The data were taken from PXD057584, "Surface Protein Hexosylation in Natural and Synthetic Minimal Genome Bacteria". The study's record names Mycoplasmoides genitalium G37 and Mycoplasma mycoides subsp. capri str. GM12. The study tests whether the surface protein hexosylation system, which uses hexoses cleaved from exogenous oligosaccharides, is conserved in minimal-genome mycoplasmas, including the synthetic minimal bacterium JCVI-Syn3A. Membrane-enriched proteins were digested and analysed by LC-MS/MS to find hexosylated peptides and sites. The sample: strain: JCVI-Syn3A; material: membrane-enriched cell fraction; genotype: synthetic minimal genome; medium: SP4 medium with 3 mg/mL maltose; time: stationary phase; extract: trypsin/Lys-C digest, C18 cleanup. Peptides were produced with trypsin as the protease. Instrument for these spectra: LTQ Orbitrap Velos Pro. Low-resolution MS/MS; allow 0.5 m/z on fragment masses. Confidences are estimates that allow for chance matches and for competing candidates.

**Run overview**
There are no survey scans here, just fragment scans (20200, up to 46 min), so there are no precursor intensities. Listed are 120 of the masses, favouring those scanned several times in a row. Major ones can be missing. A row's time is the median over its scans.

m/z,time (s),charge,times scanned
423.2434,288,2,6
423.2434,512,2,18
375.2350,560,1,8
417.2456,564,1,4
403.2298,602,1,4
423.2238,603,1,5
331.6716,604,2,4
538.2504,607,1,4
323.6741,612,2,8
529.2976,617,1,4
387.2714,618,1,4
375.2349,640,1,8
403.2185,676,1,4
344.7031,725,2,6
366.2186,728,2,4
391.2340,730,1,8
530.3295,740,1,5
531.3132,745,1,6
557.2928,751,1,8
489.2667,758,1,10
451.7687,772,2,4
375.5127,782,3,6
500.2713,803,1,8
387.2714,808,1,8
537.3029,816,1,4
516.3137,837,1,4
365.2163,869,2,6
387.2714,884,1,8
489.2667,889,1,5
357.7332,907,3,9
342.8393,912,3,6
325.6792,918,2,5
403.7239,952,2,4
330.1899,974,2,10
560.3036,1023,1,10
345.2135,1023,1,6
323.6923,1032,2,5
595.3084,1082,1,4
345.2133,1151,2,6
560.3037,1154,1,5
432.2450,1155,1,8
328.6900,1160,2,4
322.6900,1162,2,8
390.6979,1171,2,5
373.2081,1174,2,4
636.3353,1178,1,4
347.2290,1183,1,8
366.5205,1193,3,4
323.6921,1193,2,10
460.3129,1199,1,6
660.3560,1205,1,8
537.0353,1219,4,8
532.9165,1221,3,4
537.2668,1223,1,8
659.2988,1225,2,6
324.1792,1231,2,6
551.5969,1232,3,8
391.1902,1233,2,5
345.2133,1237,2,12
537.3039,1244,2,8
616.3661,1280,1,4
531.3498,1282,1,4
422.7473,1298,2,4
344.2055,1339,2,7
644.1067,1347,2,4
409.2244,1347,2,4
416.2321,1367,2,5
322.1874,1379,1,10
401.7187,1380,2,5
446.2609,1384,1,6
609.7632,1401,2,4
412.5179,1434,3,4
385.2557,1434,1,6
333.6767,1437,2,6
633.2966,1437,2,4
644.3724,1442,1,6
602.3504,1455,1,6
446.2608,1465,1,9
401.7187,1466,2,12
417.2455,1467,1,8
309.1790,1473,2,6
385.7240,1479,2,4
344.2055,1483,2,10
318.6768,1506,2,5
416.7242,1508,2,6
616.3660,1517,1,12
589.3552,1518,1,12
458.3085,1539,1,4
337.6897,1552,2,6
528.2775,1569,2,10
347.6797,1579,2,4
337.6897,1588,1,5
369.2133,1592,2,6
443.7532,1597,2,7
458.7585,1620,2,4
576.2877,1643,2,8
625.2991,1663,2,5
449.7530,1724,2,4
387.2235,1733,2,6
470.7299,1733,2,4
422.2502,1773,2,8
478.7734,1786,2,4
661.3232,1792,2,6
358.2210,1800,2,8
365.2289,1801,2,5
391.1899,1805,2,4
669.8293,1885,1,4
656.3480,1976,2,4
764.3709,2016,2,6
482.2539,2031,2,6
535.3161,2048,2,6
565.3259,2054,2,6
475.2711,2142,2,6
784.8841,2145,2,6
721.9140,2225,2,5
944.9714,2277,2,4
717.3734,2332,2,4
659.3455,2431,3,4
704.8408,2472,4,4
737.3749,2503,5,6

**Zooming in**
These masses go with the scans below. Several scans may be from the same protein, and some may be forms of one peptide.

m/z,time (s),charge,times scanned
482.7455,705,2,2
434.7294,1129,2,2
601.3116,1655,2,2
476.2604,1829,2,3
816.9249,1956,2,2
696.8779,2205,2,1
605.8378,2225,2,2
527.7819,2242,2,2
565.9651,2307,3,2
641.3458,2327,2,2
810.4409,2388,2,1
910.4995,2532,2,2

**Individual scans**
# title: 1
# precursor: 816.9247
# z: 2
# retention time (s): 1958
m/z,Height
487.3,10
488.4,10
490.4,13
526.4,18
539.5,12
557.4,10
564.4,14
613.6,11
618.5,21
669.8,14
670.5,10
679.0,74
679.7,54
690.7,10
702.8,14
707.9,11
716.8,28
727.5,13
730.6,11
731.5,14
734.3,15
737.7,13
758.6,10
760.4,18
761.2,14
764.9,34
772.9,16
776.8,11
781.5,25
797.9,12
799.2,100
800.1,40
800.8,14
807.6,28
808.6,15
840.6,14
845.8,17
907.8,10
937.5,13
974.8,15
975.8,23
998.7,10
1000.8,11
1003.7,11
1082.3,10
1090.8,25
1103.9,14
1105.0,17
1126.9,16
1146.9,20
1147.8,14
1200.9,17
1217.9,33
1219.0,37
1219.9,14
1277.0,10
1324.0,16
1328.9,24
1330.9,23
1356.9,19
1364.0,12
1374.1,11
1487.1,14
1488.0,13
First choice: NSTLNEENIKETLK [99%]
Protein: Signal recognition particle protein (ffh, A0AAE2JTB3, Mycoplasma mycoides)
Labelled peaks:
| m/z | ion |
|---|---|
| 490.4 | y4 |
| 618.5 | y5 |
| 731.5 | y6 |
| 845.8 | y7 |
| 974.8 | y8 |
| 1103.9 | y9 |
| 1217.9 | y10 |
| 1330.9 | y11 |
| 716.8 | y12(2+) |
| 1487.1 | b13 |
| 998.7 | b9-NH3 |
| 1488.0 | b13 iso1 |

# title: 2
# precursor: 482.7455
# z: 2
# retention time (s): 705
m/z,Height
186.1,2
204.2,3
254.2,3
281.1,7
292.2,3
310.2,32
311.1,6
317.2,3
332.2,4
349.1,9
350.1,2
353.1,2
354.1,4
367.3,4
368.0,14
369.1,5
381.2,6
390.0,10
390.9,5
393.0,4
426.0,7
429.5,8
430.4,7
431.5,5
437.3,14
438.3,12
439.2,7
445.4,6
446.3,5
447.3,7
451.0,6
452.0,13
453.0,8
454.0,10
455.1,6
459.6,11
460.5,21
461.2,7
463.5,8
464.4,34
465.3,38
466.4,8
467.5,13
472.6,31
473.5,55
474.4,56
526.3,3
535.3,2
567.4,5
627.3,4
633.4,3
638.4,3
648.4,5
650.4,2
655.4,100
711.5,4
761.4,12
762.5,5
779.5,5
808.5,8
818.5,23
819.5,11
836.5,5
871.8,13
First choice: RPSANEYK [95%]
Protein: Putative tRNA (cytidine(34)-2'-O)-methyltransferase (TS59_0677, A0AAE2EJ41, Mycoplasma mycoides)
Labelled peaks:
| m/z | ion |
|---|---|
| 310.2 | y2 |
| 711.5 | y6 |
| 808.5 | y7 |
| 254.2 | b2 |
| 526.3 | b5 |
| 655.4 | b6 |
| 818.5 | b7 |
| 292.2 | y2-H2O |
| 535.3 | y4-H2O |
| 638.4 | b6-NH3 |
| 473.5 | precursor-H2O(2+) |
| 819.5 | b7 iso1 |

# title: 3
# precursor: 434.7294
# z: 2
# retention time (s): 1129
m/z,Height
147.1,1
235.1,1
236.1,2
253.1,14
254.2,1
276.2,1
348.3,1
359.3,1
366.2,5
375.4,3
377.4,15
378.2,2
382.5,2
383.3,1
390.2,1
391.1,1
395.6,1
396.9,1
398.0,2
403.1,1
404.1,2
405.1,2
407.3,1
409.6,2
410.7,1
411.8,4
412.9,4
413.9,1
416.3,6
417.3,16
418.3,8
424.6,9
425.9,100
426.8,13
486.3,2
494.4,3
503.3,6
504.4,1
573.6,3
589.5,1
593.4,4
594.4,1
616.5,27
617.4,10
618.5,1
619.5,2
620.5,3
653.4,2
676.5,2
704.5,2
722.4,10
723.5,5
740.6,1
First choice: DHLQVEK [99%]
Protein: Valine--tRNA ligase (valS, Q6MTU2, Mycoplasma mycoides)
Labelled peaks:
| m/z | ion |
|---|---|
| 375.4 | y3 |
| 503.3 | y4 |
| 616.5 | y5 |
| 377.4 | y6(2+) |
| 253.1 | b2 |
| 366.2 | b3 |
| 494.4 | b4 |
| 593.4 | b5 |
| 722.4 | b6 |
| 425.9 | precursor-H2O(2+) |
| 504.4 | y4 iso1 |
| 594.4 | b5 iso1 |
| 617.4 | y5 iso1 |
| 723.5 | b6 iso1 |

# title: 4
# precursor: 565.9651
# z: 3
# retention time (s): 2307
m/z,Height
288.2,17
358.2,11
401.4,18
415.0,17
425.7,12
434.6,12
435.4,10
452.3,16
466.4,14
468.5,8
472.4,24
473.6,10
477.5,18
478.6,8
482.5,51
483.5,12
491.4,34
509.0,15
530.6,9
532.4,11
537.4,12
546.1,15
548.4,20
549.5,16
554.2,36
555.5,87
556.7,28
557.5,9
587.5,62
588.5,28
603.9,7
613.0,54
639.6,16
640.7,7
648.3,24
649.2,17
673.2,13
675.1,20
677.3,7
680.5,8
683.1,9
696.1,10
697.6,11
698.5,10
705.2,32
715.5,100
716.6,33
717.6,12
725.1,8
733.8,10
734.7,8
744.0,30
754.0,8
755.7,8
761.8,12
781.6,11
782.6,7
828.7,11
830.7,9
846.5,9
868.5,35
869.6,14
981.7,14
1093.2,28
First choice: IGHAWDTSLQDAIIR [99%]
Protein: Valine--tRNA ligase (valS, Q6MTU2, Mycoplasma mycoides)
Labelled peaks:
| m/z | ion |
|---|---|
| 288.2 | y2 |
| 401.4 | y3 |
| 472.4 | y4 |
| 587.5 | y5 |
| 715.5 | y6 |
| 358.2 | y6(2+) |
| 828.7 | y7 |
| 415.0 | y7(2+) |
| 509.0 | y9(2+) |
| 680.5 | b6 |
| 868.5 | b8 |
| 981.7 | b9 |
| 491.4 | b9(2+) |
| 555.5 | b10(2+) |
| 613.0 | b11(2+) |
| 705.2 | b13(2+) |
| 761.8 | b14(2+) |
| 482.5 | b9-H2O(2+) |
| 603.9 | b11-H2O(2+) |
| 696.1 | b13-H2O(2+) |
| 537.4 | a5 |
| 473.6 | y4 iso1 |
| 588.5 | y5 iso1 |
| 716.6 | y6 iso1 |
| 869.6 | b8 iso1 |

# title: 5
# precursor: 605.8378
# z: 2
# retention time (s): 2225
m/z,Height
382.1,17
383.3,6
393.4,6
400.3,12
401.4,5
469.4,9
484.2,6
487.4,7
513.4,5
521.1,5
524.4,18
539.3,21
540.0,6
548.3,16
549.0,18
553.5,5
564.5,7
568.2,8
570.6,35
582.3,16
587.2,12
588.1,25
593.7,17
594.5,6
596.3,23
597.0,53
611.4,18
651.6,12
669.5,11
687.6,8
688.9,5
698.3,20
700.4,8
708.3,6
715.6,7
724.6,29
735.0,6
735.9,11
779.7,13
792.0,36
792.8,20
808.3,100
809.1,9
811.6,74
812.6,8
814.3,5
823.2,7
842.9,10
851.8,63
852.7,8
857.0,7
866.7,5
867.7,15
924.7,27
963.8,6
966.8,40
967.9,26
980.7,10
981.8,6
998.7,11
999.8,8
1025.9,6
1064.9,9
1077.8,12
First choice: GGATLSISYLTK [99%]
Protein: Signal recognition particle protein (ffh, A0AAE2JTB3, Mycoplasma mycoides)
Labelled peaks:
| m/z | ion |
|---|---|
| 524.4 | y4 |
| 611.4 | y5 |
| 724.6 | y6 |
| 811.6 | y7 |
| 924.7 | y8 |
| 513.4 | y9(2+) |
| 549.0 | y10(2+) |
| 400.3 | b5 |
| 487.4 | b6 |
| 687.6 | b8 |
| 963.8 | b10 |
| 469.4 | b6-H2O |
| 669.5 | b8-H2O |
| 597.0 | precursor-H2O(2+) |
| 812.6 | y7 iso1 |

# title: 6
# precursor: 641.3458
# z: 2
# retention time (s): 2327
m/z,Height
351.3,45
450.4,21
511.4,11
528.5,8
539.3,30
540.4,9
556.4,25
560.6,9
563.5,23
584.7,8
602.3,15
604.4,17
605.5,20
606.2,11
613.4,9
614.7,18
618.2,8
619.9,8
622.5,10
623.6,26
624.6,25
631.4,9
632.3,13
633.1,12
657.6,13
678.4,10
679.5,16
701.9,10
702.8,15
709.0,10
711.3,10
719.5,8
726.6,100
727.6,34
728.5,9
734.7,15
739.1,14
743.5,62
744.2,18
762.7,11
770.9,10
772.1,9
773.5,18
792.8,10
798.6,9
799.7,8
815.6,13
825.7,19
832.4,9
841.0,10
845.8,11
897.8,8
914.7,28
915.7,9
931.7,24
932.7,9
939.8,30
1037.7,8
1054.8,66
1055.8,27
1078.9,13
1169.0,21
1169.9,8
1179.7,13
First choice: INDNVYLVFGK [99%]
Protein: Putative tRNA (cytidine(34)-2'-O)-methyltransferase (TS59_0677, A0AAE2EJ41, Mycoplasma mycoides)
Labelled peaks:
| m/z | ion |
|---|---|
| 351.3 | y3 |
| 450.4 | y4 |
| 563.5 | y5 |
| 726.6 | y6 |
| 825.7 | y7 |
| 939.8 | y8 |
| 1054.8 | y9 |
| 1169.0 | y10 |
| 556.4 | b5 |
| 719.5 | b6 |
| 832.4 | b7 |
| 931.7 | b8 |
| 1078.9 | b9 |
| 1037.7 | y9-NH3 |
| 815.6 | b7-NH3 |
| 914.7 | b8-NH3 |
| 727.6 | y6 iso1 |
| 915.7 | b8-NH3 iso1 |
| 932.7 | b8 iso1 |
| 1055.8 | y9 iso1 |
| 1169.9 | y10 iso1 |

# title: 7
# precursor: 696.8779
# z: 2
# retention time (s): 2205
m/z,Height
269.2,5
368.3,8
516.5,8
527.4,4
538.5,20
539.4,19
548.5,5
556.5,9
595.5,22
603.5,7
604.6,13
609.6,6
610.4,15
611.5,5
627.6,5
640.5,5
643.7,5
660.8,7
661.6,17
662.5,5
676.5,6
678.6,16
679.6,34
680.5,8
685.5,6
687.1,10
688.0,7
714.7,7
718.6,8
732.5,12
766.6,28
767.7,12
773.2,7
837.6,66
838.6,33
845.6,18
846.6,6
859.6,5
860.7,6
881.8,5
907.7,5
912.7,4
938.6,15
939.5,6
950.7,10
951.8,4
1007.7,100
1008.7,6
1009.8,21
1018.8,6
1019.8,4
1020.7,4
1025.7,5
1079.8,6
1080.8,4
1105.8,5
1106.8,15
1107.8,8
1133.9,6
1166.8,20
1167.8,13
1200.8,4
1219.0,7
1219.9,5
First choice: ANTVGIASYEVLR [99%]
Protein: Putative tRNA (cytidine(34)-2'-O)-methyltransferase (TS59_0677, A0AAE2EJ41, Mycoplasma mycoides)
Labelled peaks:
| m/z | ion |
|---|---|
| 516.5 | y4 |
| 679.6 | y5 |
| 766.6 | y6 |
| 837.6 | y7 |
| 950.7 | y8 |
| 1007.7 | y9 |
| 1106.8 | y10 |
| 604.6 | y11(2+) |
| 556.5 | b6 |
| 627.6 | b7 |
| 714.7 | b8 |
| 1105.8 | b11 |
| 595.5 | y11-H2O(2+) |
| 269.2 | b3-H2O |
| 368.3 | b4-H2O |
| 538.5 | b6-H2O |
| 609.6 | b7-H2O |
| 610.4 | b7-NH3 |
| 859.6 | b9-H2O |
| 860.7 | b9-NH3 |
| 1200.8 | b12-H2O |
| 661.6 | y5-H2O or y12(2+) |
| 611.5 | b7-NH3 iso1 |
| 680.5 | y5 iso1 |
| 767.7 | y6 iso1 |
| 838.6 | y7 iso1 |
| 951.8 | y8 iso1 |
| 1008.7 | y9 iso1 |
| 1107.8 | y10 iso1 |

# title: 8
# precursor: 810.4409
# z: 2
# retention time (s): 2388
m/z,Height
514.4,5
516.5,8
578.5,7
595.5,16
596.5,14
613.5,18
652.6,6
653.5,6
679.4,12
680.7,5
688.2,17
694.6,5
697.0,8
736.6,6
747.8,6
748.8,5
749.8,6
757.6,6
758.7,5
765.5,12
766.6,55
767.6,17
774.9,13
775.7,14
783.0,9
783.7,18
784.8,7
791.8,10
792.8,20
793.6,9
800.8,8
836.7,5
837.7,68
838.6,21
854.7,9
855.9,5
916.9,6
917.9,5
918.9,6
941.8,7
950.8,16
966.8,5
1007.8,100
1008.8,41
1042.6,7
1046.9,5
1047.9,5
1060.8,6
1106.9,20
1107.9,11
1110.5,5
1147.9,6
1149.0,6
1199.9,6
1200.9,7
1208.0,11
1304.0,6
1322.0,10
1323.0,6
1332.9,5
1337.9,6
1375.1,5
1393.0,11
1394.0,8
Relative to scan 7, this peptide measures about 227.13 Da heavier. Recurring here: scan 7's y4, y5, y6, y7, y8, y9 and y10. Shifted by that mass: scan 7's b6 to 783.7 (b8 here), b7 to 854.7 (b9 here), b8 to 941.8 (b10 here), b11 to 1332.9 (b13 here).
First choice: NIANTVGIASYEVLR [99%]
Protein: Putative tRNA (cytidine(34)-2'-O)-methyltransferase (TS59_0677, A0AAE2EJ41, Mycoplasma mycoides)
Labelled peaks:
| m/z | ion |
|---|---|
| 516.5 | y4 |
| 679.4 | y5 |
| 766.6 | y6 |
| 837.7 | y7 |
| 950.8 | y8 |
| 1007.8 | y9 |
| 1106.9 | y10 |
| 1208.0 | y11 |
| 1322.0 | y12 |
| 1393.0 | y13 |
| 514.4 | b5 |
| 613.5 | b6 |
| 783.7 | b8 |
| 854.7 | b9 |
| 941.8 | b10 |
| 1332.9 | b13 |
| 749.8 | y6-NH3 |
| 1304.0 | y12-H2O |
| 1375.1 | y13-H2O |
| 688.2 | y13-H2O(2+) |
| 595.5 | b6-H2O |
| 652.6 | b7-H2O |
| 653.5 | b7-NH3 |
| 765.5 | b8-H2O |
| 836.7 | b9-H2O |
| 767.6 | y6 iso1 |
| 784.8 | b8 iso1 |
| 838.6 | y7 iso1 |
| 855.9 | b9 iso1 |
| 1008.8 | y9 iso1 |
| 1107.9 | y10 iso1 |
| 1323.0 | y12 iso1 |
| 1394.0 | y13 iso1 |

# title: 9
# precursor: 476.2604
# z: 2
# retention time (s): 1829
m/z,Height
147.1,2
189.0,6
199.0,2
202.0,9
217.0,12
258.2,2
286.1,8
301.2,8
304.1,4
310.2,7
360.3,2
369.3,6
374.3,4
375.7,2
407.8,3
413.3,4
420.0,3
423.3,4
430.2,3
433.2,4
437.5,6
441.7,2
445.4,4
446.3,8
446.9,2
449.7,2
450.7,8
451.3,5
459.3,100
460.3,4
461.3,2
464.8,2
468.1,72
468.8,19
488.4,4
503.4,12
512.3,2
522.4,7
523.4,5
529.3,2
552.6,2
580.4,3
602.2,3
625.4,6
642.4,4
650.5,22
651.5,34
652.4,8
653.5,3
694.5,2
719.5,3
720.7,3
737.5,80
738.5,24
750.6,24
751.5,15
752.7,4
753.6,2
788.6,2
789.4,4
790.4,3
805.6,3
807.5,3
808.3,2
First choice: SNVEVIYK [99%]
Protein: Valine--tRNA ligase (valS, Q6MTU2, Mycoplasma mycoides)
Labelled peaks:
| m/z | ion |
|---|---|
| 147.1 | y1 |
| 310.2 | y2 |
| 423.3 | y3 |
| 522.4 | y4 |
| 651.5 | y5 |
| 750.6 | y6 |
| 202.0 | b2 |
| 301.2 | b3 |
| 430.2 | b4 |
| 529.3 | b5 |
| 642.4 | b6 |
| 805.6 | b7 |
| 413.3 | b4-NH3 |
| 512.3 | b5-NH3 |
| 625.4 | b6-NH3 |
| 652.4 | y5 iso1 |
| 751.5 | y6 iso1 |

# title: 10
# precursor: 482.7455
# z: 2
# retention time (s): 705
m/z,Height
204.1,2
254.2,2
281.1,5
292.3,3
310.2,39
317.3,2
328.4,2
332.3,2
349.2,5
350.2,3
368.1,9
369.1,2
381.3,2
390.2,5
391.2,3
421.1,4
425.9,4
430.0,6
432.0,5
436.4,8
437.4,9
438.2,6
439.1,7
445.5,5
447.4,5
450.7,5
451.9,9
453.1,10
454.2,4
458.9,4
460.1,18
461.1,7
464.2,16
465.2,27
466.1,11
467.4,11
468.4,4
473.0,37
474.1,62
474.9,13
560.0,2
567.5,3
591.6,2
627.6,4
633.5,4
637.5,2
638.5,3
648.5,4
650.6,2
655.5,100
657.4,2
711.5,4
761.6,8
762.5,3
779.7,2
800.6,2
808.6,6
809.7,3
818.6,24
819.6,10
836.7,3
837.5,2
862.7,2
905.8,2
The same precursor as scan 2 and at about the same time. The peaks in common include scan 2's b2, b6, b7, y2, y6 and y7.
First choice: RPSANEYK [95%]
Protein: Putative tRNA (cytidine(34)-2'-O)-methyltransferase (TS59_0677, A0AAE2EJ41, Mycoplasma mycoides)
Labelled peaks:
| m/z | ion |
|---|---|
| 310.2 | y2 |
| 711.5 | y6 |
| 808.6 | y7 |
| 254.2 | b2 |
| 655.5 | b6 |
| 818.6 | b7 |
| 292.3 | y2-H2O |
| 637.5 | b6-H2O |
| 638.5 | b6-NH3 |
| 474.1 | precursor-H2O(2+) |
| 809.7 | y7 iso1 |
| 819.6 | b7 iso1 |

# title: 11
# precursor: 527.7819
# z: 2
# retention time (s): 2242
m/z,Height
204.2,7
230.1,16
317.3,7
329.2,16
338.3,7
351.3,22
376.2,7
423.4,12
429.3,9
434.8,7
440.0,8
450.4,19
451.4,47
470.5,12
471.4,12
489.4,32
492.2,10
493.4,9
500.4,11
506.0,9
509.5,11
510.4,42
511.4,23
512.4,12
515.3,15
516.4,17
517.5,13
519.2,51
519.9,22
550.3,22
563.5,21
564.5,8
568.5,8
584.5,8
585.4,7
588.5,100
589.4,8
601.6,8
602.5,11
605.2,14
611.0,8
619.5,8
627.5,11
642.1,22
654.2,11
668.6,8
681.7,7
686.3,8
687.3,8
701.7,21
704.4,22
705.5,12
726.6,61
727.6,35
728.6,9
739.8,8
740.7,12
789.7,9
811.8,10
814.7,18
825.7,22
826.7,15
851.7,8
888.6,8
Against scan 6, this peptide measures about 227.13 Da lighter. Recurring here: scan 6's y3, y4, y5, y6 and y7. Moved by the same mass: that scan's b5 to 329.2 (b3 here), b6 to 492.2 (b4 here), b7 to 605.2 (b5 here), b8 to 704.4 (b6 here), b9 to 851.7 (b7 here).
First choice: DNVYLVFGK [99%]
Protein: Putative tRNA (cytidine(34)-2'-O)-methyltransferase (TS59_0677, A0AAE2EJ41, Mycoplasma mycoides)
Labelled peaks:
| m/z | ion |
|---|---|
| 204.2 | y2 |
| 351.3 | y3 |
| 450.4 | y4 |
| 563.5 | y5 |
| 726.6 | y6 |
| 825.7 | y7 |
| 470.5 | y8(2+) |
| 230.1 | b2 |
| 329.2 | b3 |
| 492.2 | b4 |
| 605.2 | b5 |
| 704.4 | b6 |
| 851.7 | b7 |
| 686.3 | b6-H2O |
| 687.3 | b6-NH3 |
| 519.2 | precursor-H2O(2+) |
| 564.5 | y5 iso1 |
| 705.5 | b6 iso1 |
| 727.6 | y6 iso1 |
| 826.7 | y7 iso1 |

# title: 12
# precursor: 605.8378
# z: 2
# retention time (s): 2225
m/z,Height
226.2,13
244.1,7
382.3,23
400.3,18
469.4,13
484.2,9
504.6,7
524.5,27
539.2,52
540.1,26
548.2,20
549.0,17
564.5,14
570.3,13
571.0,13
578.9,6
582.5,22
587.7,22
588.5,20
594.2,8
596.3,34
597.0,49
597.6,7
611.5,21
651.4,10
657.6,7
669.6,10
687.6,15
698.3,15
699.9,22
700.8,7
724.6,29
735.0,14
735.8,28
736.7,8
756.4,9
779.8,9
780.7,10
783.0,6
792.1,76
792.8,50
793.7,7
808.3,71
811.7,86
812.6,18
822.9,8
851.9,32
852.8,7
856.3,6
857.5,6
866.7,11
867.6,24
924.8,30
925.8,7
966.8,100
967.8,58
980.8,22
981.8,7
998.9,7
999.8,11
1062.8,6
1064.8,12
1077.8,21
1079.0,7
The same precursor as scan 5 and at about the same time. Shared peaks include that scan's b5, b8, y4, y5, y6, y7 and y8.
First choice: GGATLSISYLTK [99%]
Protein: Signal recognition particle protein (ffh, A0AAE2JTB3, Mycoplasma mycoides)
Labelled peaks:
| m/z | ion |
|---|---|
| 524.5 | y4 |
| 611.5 | y5 |
| 724.6 | y6 |
| 811.7 | y7 |
| 924.8 | y8 |
| 400.3 | b5 |
| 687.6 | b8 |
| 1064.8 | b11 |
| 504.6 | y9-H2O(2+) |
| 382.3 | b5-H2O |
| 469.4 | b6-H2O |
| 582.5 | b7-H2O |
| 669.6 | b8-H2O |
| 597.0 | precursor-H2O(2+) |
| 812.6 | y7 iso1 |
| 925.8 | y8 iso1 |

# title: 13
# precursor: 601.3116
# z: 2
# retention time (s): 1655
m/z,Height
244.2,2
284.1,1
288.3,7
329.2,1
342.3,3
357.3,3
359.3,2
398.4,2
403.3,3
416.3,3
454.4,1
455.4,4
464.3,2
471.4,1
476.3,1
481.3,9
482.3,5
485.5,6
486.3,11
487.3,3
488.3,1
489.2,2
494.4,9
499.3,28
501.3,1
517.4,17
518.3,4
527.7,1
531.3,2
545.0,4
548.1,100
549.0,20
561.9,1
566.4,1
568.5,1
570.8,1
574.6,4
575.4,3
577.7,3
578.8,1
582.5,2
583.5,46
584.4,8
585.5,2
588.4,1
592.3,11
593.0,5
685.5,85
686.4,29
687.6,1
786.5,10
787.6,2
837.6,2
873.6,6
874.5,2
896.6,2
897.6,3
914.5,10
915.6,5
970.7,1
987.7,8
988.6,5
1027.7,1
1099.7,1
First choice: LTNSTPGQDIR [99%]
Protein: Valine--tRNA ligase (valS, Q6MTU2, Mycoplasma mycoides)
Labelled peaks:
| m/z | ion |
|---|---|
| 288.3 | y2 |
| 403.3 | y3 |
| 685.5 | y6 |
| 786.5 | y7 |
| 873.6 | y8 |
| 987.7 | y9 |
| 494.4 | y9(2+) |
| 545.0 | y10(2+) |
| 416.3 | b4 |
| 517.4 | b5 |
| 914.5 | b9 |
| 499.3 | b5-H2O |
| 896.6 | b9-H2O |
| 592.3 | precursor-H2O(2+) |
| 518.3 | b5 iso1 |
| 686.4 | y6 iso1 |
| 787.6 | y7 iso1 |
| 874.5 | y8 iso1 |
| 915.6 | b9 iso1 |
| 988.6 | y9 iso1 |

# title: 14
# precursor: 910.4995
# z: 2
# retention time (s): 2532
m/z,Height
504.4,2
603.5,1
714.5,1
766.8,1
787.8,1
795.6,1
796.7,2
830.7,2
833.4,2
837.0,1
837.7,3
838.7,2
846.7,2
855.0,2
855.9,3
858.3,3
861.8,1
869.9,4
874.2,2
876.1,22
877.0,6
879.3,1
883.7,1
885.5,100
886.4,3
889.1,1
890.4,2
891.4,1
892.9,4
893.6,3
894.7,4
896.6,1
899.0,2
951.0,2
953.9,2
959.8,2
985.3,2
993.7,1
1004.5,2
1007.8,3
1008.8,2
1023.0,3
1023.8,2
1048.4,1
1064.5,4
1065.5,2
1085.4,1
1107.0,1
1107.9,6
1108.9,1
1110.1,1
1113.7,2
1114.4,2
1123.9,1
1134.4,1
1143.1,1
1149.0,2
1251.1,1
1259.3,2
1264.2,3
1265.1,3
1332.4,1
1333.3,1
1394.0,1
First choice: SLNIANTVGIASYEVLR [40%] / another sequence or form [60%]
Protein: Putative tRNA (cytidine(34)-2'-O)-methyltransferase (TS59_0677, A0AAE2EJ41, Mycoplasma mycoides), if the peptide is right
Labelled peaks:
| m/z | ion |
|---|---|
| 837.7 | y7 |
| 1007.8 | y9 |
| 858.3 | y16-H2O(2+) |
| 838.7 | y7 iso1 |

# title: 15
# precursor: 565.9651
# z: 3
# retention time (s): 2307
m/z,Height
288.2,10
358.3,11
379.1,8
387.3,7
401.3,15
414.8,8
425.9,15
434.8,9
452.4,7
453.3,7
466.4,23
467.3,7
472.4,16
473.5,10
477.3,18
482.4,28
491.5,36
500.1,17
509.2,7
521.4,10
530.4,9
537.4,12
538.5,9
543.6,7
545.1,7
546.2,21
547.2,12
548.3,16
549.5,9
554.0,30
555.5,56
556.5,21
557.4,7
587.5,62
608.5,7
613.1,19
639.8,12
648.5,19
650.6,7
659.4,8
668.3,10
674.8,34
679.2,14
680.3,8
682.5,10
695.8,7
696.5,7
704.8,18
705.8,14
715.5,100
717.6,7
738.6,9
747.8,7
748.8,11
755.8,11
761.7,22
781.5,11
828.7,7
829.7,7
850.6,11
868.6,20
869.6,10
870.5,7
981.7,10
The same precursor as scan 4 and at about the same time. Shared peaks include scan 4's y2, y3, y4, y5, y6, y6(2+), y7 and y7(2+).
First choice: IGHAWDTSLQDAIIR [99%]
Protein: Valine--tRNA ligase (valS, Q6MTU2, Mycoplasma mycoides)
Labelled peaks:
| m/z | ion |
|---|---|
| 288.2 | y2 |
| 401.3 | y3 |
| 472.4 | y4 |
| 587.5 | y5 |
| 715.5 | y6 |
| 358.3 | y6(2+) |
| 828.7 | y7 |
| 414.8 | y7(2+) |
| 659.4 | y11(2+) |
| 781.5 | b7 |
| 868.6 | b8 |
| 434.8 | b8(2+) |
| 981.7 | b9 |
| 491.5 | b9(2+) |
| 555.5 | b10(2+) |
| 613.1 | b11(2+) |
| 648.5 | b12(2+) |
| 761.7 | b14(2+) |
| 650.6 | y11-H2O(2+) |
| 425.9 | b8-H2O(2+) |
| 482.4 | b9-H2O(2+) |
| 537.4 | a5 |
| 869.6 | b8 iso1 |

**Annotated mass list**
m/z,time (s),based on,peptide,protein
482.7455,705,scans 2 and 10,RPSANEYK,Putative tRNA (cytidine(34)-2'-O)-methyltransferase (A0AAE2EJ41)
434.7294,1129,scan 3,DHLQVEK,valS
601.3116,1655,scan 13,LTNSTPGQDIR,valS
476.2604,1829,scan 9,SNVEVIYK,valS
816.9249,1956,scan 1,NSTLNEENIKETLK,ffh
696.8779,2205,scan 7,ANTVGIASYEVLR,Putative tRNA (cytidine(34)-2'-O)-methyltransferase (A0AAE2EJ41)
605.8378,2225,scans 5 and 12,GGATLSISYLTK,ffh
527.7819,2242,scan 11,DNVYLVFGK,Putative tRNA (cytidine(34)-2'-O)-methyltransferase (A0AAE2EJ41)
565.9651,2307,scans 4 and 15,IGHAWDTSLQDAIIR,valS
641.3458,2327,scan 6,INDNVYLVFGK,Putative tRNA (cytidine(34)-2'-O)-methyltransferase (A0AAE2EJ41)
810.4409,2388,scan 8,NIANTVGIASYEVLR,Putative tRNA (cytidine(34)-2'-O)-methyltransferase (A0AAE2EJ41)
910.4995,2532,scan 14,SLNIANTVGIASYEVLR (only a guess),"Putative tRNA (cytidine(34)-2'-O)-methyltransferase (A0AAE2EJ41), if the peptide is right"

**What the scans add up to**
- Scans 1, 5 and 12: 2 peptides of Signal recognition particle protein (ffh, A0AAE2JTB3, Mycoplasma mycoides). These scans cover residues 21-34 and 256-267 of its 447 residues.
- Scans 2, 6, 7, 8, 10 and 11: 5 peptides of Putative tRNA (cytidine(34)-2'-O)-methyltransferase (TS59_0677, A0AAE2EJ41, Mycoplasma mycoides). These scans cover residues 50-57, 98-108 and 138-152 of its 181 residues. Scan 14 may belong here too.
- Scans 3, 4, 9, 13 and 15: 4 peptides of Valine--tRNA ligase (valS, Q6MTU2, Mycoplasma mycoides). These scans cover residues 10-16, 54-68, 187-194 and 551-561 of its 872 residues.